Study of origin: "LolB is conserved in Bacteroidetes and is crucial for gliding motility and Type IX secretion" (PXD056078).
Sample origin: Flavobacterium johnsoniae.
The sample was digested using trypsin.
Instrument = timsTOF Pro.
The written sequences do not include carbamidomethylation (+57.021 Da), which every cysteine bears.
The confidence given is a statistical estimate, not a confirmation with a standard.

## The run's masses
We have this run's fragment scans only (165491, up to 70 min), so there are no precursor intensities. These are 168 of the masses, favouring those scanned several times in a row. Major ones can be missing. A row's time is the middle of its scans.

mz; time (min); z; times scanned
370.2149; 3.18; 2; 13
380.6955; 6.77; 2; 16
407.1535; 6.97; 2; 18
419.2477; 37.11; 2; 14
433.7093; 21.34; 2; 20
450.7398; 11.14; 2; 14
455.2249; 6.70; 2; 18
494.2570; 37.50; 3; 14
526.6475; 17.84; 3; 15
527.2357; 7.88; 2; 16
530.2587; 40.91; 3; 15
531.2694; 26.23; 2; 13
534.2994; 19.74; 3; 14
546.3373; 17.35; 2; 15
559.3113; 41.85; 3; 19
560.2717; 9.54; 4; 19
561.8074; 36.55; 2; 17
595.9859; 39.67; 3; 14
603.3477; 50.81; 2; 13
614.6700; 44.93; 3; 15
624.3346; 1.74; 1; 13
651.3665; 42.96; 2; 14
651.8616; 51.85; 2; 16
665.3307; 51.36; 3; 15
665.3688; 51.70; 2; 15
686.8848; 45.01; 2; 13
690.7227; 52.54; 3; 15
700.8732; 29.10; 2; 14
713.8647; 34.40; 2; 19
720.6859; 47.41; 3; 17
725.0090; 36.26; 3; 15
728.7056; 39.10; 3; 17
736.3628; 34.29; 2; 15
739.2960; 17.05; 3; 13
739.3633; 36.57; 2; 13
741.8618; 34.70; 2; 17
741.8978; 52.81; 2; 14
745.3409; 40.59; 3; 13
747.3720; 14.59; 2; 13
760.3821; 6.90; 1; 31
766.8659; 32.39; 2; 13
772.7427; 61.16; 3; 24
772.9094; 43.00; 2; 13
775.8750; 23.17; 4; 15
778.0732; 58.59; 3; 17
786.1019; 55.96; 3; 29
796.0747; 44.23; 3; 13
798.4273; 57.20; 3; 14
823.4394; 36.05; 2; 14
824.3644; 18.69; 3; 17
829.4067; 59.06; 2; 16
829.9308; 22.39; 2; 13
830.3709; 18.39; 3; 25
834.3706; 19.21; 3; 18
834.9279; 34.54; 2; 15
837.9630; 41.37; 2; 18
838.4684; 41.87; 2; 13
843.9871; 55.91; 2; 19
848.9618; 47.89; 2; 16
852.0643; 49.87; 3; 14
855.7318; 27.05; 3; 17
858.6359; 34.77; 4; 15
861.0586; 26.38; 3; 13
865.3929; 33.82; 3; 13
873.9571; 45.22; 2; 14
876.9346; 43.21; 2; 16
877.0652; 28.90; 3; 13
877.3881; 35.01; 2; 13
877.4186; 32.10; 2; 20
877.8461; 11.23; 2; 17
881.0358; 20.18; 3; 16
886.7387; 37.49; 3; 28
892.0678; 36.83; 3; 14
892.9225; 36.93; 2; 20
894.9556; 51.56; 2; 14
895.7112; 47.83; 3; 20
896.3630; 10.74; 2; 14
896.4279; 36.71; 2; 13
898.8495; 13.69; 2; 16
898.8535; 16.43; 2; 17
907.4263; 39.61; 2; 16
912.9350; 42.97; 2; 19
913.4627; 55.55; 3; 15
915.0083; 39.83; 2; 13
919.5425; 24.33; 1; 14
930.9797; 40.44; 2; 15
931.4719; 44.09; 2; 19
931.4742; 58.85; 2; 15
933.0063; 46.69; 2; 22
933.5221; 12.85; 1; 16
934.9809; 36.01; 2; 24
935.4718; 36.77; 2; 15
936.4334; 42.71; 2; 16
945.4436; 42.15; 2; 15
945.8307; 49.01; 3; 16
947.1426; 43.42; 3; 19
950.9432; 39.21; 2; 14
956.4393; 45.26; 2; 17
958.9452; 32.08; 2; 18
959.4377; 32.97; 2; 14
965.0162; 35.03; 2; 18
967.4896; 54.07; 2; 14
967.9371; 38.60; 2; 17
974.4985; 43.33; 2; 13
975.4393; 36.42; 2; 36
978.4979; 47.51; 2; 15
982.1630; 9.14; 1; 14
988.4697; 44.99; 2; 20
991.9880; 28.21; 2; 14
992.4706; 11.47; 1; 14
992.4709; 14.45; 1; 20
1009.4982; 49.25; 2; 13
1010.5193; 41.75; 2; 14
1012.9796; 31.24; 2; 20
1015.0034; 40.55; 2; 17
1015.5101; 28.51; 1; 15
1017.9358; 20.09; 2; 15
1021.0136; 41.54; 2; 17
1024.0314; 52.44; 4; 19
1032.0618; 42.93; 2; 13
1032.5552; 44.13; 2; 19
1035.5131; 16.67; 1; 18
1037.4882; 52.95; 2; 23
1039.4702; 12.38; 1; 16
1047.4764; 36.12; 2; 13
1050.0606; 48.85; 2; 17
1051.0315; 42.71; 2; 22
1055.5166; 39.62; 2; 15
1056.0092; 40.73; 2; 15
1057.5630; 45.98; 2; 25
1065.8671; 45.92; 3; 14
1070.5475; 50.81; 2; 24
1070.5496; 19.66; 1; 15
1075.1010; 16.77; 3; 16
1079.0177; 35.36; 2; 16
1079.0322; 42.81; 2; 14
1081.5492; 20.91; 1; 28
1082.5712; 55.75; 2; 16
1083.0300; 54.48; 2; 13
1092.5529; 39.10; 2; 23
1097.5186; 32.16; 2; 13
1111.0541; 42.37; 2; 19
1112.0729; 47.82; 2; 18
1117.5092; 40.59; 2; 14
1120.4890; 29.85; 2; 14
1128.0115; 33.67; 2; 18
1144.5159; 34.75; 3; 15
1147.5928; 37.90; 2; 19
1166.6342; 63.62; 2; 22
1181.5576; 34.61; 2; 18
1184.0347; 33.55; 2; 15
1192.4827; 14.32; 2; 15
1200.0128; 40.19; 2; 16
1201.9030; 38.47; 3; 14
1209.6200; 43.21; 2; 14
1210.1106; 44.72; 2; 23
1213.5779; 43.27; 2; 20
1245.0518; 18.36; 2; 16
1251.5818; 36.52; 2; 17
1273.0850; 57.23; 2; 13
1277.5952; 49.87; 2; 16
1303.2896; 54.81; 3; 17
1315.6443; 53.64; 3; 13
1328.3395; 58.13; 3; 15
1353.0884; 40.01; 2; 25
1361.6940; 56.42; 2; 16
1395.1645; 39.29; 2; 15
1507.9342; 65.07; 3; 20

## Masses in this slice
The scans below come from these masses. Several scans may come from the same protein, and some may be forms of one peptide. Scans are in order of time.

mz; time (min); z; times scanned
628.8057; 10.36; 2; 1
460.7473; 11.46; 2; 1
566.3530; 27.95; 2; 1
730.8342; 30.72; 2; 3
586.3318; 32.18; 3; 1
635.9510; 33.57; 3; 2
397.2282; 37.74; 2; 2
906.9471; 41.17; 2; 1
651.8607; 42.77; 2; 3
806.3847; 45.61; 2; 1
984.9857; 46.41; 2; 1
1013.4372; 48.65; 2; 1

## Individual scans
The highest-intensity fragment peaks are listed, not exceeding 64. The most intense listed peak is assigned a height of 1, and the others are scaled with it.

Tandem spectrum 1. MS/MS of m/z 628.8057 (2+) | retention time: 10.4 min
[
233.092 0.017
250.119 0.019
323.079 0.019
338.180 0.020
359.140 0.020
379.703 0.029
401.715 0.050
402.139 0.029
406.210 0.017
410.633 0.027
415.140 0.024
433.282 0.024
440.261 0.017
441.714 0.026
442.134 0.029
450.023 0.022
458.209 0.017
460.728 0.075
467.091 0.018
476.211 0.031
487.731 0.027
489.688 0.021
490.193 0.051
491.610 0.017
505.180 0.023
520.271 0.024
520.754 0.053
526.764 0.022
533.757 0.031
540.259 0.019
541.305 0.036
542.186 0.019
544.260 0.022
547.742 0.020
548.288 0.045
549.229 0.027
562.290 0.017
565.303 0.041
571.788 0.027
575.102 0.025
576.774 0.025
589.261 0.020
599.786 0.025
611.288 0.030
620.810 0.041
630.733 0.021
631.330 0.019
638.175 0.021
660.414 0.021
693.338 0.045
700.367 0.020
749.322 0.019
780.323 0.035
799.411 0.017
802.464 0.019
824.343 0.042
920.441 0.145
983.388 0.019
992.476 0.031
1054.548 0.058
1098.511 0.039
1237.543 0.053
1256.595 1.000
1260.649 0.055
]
Peaks accounted for:
359.140 → b3
433.282 → y4
458.209 → b4
562.290 → y10-H2O++
799.411 → y7
824.343 → b7
Suggested sequence: DGWVNHDTGKK - 0.90
Protein: DNA polymerase III subunit alpha (Fjoh_1310, A5FKC9)

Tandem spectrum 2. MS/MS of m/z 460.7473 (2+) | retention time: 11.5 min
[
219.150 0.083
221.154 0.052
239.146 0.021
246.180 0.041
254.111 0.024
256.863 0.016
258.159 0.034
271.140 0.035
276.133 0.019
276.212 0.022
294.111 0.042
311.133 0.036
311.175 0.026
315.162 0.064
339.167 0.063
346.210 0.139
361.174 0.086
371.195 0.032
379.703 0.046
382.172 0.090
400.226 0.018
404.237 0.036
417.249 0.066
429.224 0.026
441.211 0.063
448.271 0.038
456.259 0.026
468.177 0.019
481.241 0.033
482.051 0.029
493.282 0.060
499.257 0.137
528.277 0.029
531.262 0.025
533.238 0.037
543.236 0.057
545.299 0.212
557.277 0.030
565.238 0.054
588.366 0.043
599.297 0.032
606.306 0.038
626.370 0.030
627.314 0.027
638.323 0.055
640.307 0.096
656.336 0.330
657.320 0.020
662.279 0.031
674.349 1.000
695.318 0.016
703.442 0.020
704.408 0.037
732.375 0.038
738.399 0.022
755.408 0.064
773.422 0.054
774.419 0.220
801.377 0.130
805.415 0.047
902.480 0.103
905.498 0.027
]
Peaks accounted for:
219.150 → a2
271.140 → internal-QAA
346.210 → y3
400.226 → y4-NH3
417.249 → y4
528.277 → y5-NH3
545.299 → y5
557.277 → b5-H2O
656.336 → y6-H2O
657.320 → y6-NH3
674.349 → y6
755.408 → y7-H2O
773.422 → y7
Suggested sequence: FVEQAAQK - 0.99
Protein: DNA polymerase III subunit alpha (Fjoh_1310, A5FKC9)

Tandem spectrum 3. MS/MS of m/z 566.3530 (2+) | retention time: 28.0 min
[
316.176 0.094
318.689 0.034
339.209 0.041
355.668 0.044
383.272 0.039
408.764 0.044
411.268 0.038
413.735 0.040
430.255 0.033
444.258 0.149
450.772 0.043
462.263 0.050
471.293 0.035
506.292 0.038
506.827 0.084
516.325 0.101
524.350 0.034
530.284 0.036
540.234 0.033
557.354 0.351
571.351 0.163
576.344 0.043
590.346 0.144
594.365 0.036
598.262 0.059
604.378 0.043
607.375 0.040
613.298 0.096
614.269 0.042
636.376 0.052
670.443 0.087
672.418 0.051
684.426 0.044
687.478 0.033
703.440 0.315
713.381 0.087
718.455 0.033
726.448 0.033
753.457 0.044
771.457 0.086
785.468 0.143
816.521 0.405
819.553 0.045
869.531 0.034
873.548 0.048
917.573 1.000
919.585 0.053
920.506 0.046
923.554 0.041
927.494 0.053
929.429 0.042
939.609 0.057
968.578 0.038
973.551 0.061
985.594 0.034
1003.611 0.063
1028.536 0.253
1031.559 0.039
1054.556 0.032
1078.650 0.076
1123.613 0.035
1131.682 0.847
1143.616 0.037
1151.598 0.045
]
Peaks accounted for:
408.764 → y7++
411.268 → b4-H2O
450.772 → y8-NH3++
462.263 → y4
506.827 → y9-H2O++
524.350 → b5-H2O
557.354 → precursor-H2O++
590.346 → y5
670.443 → b6
703.440 → y6
785.468 → b7
816.521 → y7
917.573 → y8
968.578 → b9-NH3
985.594 → b9
Suggested sequence: TLTLIKDTVK - 0.99
Protein: DNA polymerase III subunit alpha (Fjoh_1310, A5FKC9)

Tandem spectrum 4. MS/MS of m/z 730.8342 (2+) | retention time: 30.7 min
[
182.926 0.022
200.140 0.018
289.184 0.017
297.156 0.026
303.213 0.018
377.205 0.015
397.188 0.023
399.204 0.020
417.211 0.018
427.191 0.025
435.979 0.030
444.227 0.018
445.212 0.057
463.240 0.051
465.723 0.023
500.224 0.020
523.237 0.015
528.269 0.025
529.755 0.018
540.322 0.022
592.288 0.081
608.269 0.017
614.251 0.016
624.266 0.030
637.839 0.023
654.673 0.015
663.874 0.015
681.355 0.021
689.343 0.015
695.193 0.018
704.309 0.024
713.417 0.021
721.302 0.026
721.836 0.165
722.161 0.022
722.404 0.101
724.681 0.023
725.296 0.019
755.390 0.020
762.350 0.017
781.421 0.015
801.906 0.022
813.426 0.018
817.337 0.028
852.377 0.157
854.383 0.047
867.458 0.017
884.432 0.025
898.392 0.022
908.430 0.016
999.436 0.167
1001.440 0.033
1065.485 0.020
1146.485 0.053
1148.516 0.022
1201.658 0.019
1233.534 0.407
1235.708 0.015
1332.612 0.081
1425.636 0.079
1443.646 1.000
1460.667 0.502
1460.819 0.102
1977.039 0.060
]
Peaks accounted for:
200.140 → a2
297.156 → b3-H2O
303.213 → y2
444.227 → b4-H2O
445.212 → b4-NH3
463.240 → y3
500.224 → y7++
592.288 → y4
608.269 → y9-H2O++
704.309 → y5-NH3
721.836 → precursor-H2O++
852.377 → y6
999.436 → y7
1146.485 → y8
1233.534 → y9
1332.612 → y10
1460.667 → precursor
Suggested sequence: QVSFFMEECKR - 0.99
Protein: DNA polymerase III subunit alpha (Fjoh_1310, A5FKC9)

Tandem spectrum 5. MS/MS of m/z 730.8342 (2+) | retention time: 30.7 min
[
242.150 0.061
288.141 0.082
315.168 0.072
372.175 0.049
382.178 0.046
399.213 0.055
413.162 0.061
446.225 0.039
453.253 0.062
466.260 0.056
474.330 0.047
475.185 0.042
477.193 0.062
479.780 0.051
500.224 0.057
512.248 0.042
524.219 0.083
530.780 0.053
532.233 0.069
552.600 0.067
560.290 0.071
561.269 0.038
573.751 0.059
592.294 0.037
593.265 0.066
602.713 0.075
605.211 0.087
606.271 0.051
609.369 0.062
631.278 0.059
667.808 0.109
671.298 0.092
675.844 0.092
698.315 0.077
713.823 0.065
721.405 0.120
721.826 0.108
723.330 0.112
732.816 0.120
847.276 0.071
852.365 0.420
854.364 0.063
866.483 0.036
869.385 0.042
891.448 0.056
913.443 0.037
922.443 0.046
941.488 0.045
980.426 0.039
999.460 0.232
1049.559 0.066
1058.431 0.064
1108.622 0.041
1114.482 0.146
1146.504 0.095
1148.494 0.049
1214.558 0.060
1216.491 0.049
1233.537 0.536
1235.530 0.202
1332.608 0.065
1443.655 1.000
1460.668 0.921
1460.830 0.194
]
The same precursor as scan 4 and at about the same time. The peaks in common include scan 4's y4, y6, y7++, y8, y9 and y10.
Peaks accounted for:
315.168 → b3
382.178 → internal-SFF
446.225 → y3-NH3
500.224 → y7++
573.751 → y8++
592.294 → y4
721.826 → precursor-H2O++
723.330 → b6-NH3
852.365 → y6
869.385 → b7
980.426 → b8-H2O
1146.504 → y8
1216.491 → y9-NH3
1233.537 → y9
1332.608 → y10
1460.668 → precursor
Suggested sequence: QVSFFMEECKR - 0.99
Protein: DNA polymerase III subunit alpha (Fjoh_1310, A5FKC9)

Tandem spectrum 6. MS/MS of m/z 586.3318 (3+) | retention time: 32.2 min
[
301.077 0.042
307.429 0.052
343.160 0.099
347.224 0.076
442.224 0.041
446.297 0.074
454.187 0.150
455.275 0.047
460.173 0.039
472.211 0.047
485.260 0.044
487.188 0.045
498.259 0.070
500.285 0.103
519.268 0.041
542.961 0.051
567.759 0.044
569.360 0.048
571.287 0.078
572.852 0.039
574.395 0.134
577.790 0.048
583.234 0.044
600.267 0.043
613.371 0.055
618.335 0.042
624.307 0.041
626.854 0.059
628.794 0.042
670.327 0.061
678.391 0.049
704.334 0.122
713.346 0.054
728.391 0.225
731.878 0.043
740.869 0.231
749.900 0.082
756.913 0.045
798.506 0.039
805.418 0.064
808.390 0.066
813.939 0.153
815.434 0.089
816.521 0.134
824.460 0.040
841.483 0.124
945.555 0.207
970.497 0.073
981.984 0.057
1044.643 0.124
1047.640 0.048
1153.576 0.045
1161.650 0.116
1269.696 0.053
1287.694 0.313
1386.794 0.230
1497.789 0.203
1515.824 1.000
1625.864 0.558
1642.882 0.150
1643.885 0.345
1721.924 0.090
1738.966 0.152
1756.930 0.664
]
Peaks accounted for:
343.160 → internal-EVN
347.224 → y3
446.297 → y4
574.395 → y5
713.346 → b6
749.900 → y13-NH3++
798.506 → y7-H2O
813.939 → y14-NH3++
816.521 → y7
945.555 → y8
1044.643 → y9
1269.696 → y11-H2O
1287.694 → y11
1386.794 → y12
1497.789 → y13-H2O
1515.824 → y13
1625.864 → y14-H2O
1643.885 → y14
Suggested sequence: IQEVNEVEEIKVVTK - 0.99
Protein: DNA polymerase III subunit alpha (Fjoh_1310, A5FKC9)
Further peaks fit a co-eluting peptide: NSEIDIPEVR (2+, m/z 586.30): y4 500.285, y5 613.371, y6 728.391, y7 841.483

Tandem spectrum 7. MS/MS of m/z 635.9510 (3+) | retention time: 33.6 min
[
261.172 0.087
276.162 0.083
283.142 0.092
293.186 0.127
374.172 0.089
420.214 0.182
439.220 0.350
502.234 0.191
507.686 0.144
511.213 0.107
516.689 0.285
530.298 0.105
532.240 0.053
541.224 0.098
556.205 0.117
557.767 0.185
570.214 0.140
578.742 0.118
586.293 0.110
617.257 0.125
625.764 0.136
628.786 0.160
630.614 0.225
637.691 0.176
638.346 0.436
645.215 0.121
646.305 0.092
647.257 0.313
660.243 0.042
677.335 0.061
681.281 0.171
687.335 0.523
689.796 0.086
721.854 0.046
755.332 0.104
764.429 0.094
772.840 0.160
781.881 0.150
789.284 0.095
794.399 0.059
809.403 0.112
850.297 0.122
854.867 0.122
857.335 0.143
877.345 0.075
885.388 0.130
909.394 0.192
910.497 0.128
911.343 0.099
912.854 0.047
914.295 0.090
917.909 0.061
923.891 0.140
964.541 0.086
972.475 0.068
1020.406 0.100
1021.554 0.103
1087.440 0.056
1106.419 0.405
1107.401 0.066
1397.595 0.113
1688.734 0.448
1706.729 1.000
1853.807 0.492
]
Peaks accounted for:
420.214 → y7-H2O++
439.220 → y3
516.689 → b9-NH3++
586.293 → y4
687.335 → y5
689.796 → y12-H2O++
877.345 → b7
909.394 → y15-NH3++
917.909 → y15++
972.475 → y8
1106.419 → b10
1688.734 → y14-H2O
1706.729 → y14
Suggested sequence: AQYFHDDGDGITFYEK - 0.99
Protein: DNA polymerase III subunit alpha (Fjoh_1310, A5FKC9)

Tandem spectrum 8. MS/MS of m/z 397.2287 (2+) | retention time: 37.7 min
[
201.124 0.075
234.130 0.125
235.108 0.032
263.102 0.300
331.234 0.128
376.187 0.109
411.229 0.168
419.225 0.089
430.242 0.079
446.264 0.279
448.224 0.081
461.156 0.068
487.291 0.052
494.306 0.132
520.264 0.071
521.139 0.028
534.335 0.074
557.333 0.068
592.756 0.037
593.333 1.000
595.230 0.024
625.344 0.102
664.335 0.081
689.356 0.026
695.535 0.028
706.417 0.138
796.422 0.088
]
Peaks accounted for:
201.124 → b2
235.108 → internal-FD-CO
263.102 → internal-FD
331.234 → y3
376.187 → internal-IFD
446.264 → y4
593.333 → y5
706.417 → y6
Suggested sequence: SIFDLAK - 0.95
Protein: DNA polymerase III subunit alpha (Fjoh_1310, A5FKC9)

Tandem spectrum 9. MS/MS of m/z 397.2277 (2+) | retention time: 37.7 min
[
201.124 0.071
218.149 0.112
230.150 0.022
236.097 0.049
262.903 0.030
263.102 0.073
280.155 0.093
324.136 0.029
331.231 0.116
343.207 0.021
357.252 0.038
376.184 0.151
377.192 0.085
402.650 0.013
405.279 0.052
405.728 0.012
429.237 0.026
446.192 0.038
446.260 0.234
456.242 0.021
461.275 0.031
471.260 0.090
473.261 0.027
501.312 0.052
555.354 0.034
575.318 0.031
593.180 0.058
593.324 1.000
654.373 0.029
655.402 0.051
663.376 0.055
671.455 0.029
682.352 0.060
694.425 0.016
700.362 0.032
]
Same precursor as scan 8 and at about the same time. Recurring here: that scan's b2, y3, y4 and y5.
Peaks accounted for:
201.124 → b2
218.149 → y2
263.102 → internal-FD
331.231 → y3
376.184 → internal-IFD
429.237 → y4-NH3
446.260 → y4
575.318 → y5-H2O
593.324 → y5
Suggested sequence: SIFDLAK - 0.98
Protein: DNA polymerase III subunit alpha (Fjoh_1310, A5FKC9)

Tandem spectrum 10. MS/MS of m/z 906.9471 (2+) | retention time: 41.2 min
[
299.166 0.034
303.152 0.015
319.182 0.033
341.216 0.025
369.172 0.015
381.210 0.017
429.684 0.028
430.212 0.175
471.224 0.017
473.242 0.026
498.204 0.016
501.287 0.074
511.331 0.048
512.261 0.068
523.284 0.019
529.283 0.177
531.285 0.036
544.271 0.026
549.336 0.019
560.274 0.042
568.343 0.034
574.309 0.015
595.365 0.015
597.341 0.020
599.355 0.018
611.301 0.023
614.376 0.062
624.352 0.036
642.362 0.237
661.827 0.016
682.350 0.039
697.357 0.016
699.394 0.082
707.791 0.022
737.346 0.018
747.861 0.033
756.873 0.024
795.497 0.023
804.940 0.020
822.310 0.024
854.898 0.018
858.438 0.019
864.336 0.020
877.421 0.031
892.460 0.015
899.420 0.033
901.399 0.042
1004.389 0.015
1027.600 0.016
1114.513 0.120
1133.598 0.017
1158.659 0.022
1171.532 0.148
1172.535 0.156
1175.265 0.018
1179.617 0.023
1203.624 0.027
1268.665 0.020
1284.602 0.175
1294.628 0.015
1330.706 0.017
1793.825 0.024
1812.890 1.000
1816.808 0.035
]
Peaks accounted for:
430.212 → b4
473.242 → y3
501.287 → a5
512.261 → b5-NH3
529.283 → b5
560.274 → y4
614.376 → a6
624.352 → b6-H2O
642.362 → b6
699.394 → b7
747.861 → y13-NH3++
1114.513 → y9
1171.532 → y10
1172.535 → y10 M+1
1284.602 → y11
1812.890 → precursor
Suggested sequence: MGLQVLGPDVNESYYK - 0.90
Protein: DNA polymerase III subunit alpha (Fjoh_1310, A5FKC9)

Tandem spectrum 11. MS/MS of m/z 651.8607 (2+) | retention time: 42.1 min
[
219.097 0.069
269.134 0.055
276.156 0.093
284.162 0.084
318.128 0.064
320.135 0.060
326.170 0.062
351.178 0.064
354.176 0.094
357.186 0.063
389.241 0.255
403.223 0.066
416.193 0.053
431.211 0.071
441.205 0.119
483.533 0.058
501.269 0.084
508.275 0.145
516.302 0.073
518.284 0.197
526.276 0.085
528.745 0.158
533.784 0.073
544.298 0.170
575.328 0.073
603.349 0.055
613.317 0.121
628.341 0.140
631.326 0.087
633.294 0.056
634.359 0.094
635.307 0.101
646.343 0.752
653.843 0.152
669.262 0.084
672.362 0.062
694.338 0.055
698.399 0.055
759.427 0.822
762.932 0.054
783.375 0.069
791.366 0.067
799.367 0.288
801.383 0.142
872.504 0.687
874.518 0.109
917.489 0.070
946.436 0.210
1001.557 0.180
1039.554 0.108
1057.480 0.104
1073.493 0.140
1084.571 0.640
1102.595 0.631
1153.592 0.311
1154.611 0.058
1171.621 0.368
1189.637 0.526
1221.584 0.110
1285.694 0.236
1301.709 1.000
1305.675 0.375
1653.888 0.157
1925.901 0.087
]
Peaks accounted for:
276.156 → y2
284.162 → b3-H2O
318.128 → internal-STE
389.241 → y3
403.223 → a4
431.211 → b4
516.302 → a5
518.284 → y4
544.298 → b5
646.343 → y5
759.427 → y6
872.504 → y7
1001.557 → y8
1102.595 → y9
1171.621 → y10-H2O
1189.637 → y10
Suggested sequence: ISTELLQELEK - 0.99
Protein: DNA polymerase III subunit alpha (Fjoh_1310, A5FKC9)

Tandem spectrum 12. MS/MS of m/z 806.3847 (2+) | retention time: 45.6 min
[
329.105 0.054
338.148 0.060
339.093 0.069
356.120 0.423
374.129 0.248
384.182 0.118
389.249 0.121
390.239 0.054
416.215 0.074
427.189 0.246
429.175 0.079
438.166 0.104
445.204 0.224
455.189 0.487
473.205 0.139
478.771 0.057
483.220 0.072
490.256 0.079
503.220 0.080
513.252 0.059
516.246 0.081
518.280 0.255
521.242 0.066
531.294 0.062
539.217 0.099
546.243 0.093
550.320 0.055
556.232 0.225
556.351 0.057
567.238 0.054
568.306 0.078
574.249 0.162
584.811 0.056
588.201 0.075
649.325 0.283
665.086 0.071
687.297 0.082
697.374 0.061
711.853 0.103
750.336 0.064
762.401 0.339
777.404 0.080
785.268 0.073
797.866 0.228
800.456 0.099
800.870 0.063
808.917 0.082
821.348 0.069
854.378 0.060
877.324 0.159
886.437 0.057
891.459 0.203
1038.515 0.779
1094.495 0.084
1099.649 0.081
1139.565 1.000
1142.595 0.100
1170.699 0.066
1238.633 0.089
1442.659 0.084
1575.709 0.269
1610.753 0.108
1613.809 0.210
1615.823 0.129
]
Peaks accounted for:
356.120 → b4-H2O
374.129 → b4
445.204 → a5
455.189 → b5-H2O
473.205 → b5
503.220 → internal-EIME
518.280 → y4
521.242 → internal-FEIM
556.232 → b6-H2O
574.249 → b6
649.325 → y5
711.853 → y12-NH3++
762.401 → y6
797.866 → precursor-NH3++
891.459 → y7
1038.515 → y8
1094.495 → b10
1139.565 → y9
1238.633 → y10
Suggested sequence: GDNSVTFEIMELEK - 0.99
Protein: DNA polymerase III subunit alpha (Fjoh_1310, A5FKC9)

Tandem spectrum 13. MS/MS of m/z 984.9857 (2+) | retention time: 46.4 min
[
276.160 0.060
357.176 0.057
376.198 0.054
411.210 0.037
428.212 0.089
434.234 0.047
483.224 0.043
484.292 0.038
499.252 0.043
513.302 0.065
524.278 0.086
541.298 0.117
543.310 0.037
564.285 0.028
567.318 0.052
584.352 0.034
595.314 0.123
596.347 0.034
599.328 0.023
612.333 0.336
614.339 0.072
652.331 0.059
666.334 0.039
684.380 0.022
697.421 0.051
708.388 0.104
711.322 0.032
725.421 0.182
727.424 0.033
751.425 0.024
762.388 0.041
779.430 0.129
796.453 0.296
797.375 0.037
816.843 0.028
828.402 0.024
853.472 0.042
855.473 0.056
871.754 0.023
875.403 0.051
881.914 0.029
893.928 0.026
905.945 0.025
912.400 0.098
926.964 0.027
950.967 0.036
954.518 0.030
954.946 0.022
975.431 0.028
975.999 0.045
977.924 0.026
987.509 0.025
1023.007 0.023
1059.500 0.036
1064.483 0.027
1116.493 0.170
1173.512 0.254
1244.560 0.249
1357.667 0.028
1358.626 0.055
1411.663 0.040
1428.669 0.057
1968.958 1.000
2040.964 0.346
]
Peaks accounted for:
357.176 → internal-IEN
428.212 → b4
434.234 → y4
513.302 → a5
541.298 → b5
612.333 → b6
697.421 → a7
708.388 → b7-NH3
725.421 → b7
779.430 → b8-NH3
796.453 → b8
797.375 → y7
828.402 → y16++
853.472 → b9
912.400 → y8
1116.493 → y10
1173.512 → y11
1244.560 → y12
1428.669 → y14
1968.958 → precursor
Suggested sequence: AIENLALAGGFDSFEGTTR - 0.99
Protein: DNA polymerase III subunit alpha (Fjoh_1310, A5FKC9)

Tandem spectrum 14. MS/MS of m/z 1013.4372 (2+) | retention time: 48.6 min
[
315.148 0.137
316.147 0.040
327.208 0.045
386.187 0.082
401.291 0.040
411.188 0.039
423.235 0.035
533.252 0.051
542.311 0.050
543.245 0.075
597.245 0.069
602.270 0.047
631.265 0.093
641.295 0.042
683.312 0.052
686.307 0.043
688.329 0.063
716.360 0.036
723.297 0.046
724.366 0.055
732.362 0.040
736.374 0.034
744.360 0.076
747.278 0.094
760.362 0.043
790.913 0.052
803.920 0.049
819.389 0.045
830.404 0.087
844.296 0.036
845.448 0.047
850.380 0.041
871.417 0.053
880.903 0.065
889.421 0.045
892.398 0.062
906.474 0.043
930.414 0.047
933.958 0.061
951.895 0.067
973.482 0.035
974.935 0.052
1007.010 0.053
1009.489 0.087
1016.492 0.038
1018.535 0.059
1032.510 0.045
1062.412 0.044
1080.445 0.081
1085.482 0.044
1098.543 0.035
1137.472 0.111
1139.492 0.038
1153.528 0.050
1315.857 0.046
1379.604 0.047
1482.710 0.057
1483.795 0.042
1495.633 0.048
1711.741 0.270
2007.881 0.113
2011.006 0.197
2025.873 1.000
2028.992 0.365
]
Peaks accounted for:
315.148 → b3
386.187 → b4
533.252 → b5
871.417 → b8-H2O
889.421 → b8
1080.445 → y8
1137.472 → y9
1379.604 → y11
1711.741 → y14
Suggested sequence: GWAAFNLEGYDESYEFK - 0.90
Protein: DNA polymerase III subunit alpha (Fjoh_1310, A5FKC9)

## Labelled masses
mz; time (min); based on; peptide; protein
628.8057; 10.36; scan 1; DGWVNHDTGKK; DNA polymerase III subunit alpha (A5FKC9)
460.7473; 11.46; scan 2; FVEQAAQK; DNA polymerase III subunit alpha (A5FKC9)
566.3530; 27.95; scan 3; TLTLIKDTVK; DNA polymerase III subunit alpha (A5FKC9)
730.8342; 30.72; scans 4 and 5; QVSFFMEECKR; DNA polymerase III subunit alpha (A5FKC9)
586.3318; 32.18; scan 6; IQEVNEVEEIKVVTK; DNA polymerase III subunit alpha (A5FKC9)
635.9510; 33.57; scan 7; AQYFHDDGDGITFYEK; DNA polymerase III subunit alpha (A5FKC9)
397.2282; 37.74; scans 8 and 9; SIFDLAK; DNA polymerase III subunit alpha (A5FKC9)
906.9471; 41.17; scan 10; MGLQVLGPDVNESYYK; DNA polymerase III subunit alpha (A5FKC9)
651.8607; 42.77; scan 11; ISTELLQELEK; DNA polymerase III subunit alpha (A5FKC9)
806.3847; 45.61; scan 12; GDNSVTFEIMELEK; DNA polymerase III subunit alpha (A5FKC9)
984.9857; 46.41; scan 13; AIENLALAGGFDSFEGTTR; DNA polymerase III subunit alpha (A5FKC9)
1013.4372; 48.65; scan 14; GWAAFNLEGYDESYEFK; DNA polymerase III subunit alpha (A5FKC9)

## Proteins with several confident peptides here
- Scans 1, 2, 3, 4, 5, 6, 7, 8, 9, 10, 11, 12, 13 and 14: 12 peptides of DNA polymerase III subunit alpha (Fjoh_1310, A5FKC9). These scans cover residues 867-876, 1022-1029, 1091-1117, 1155-1161, 1172-1206, 1315-1331, 1358-1368, 1418-1431, 1466-1480 and 1492-1502 of its 1510 residues.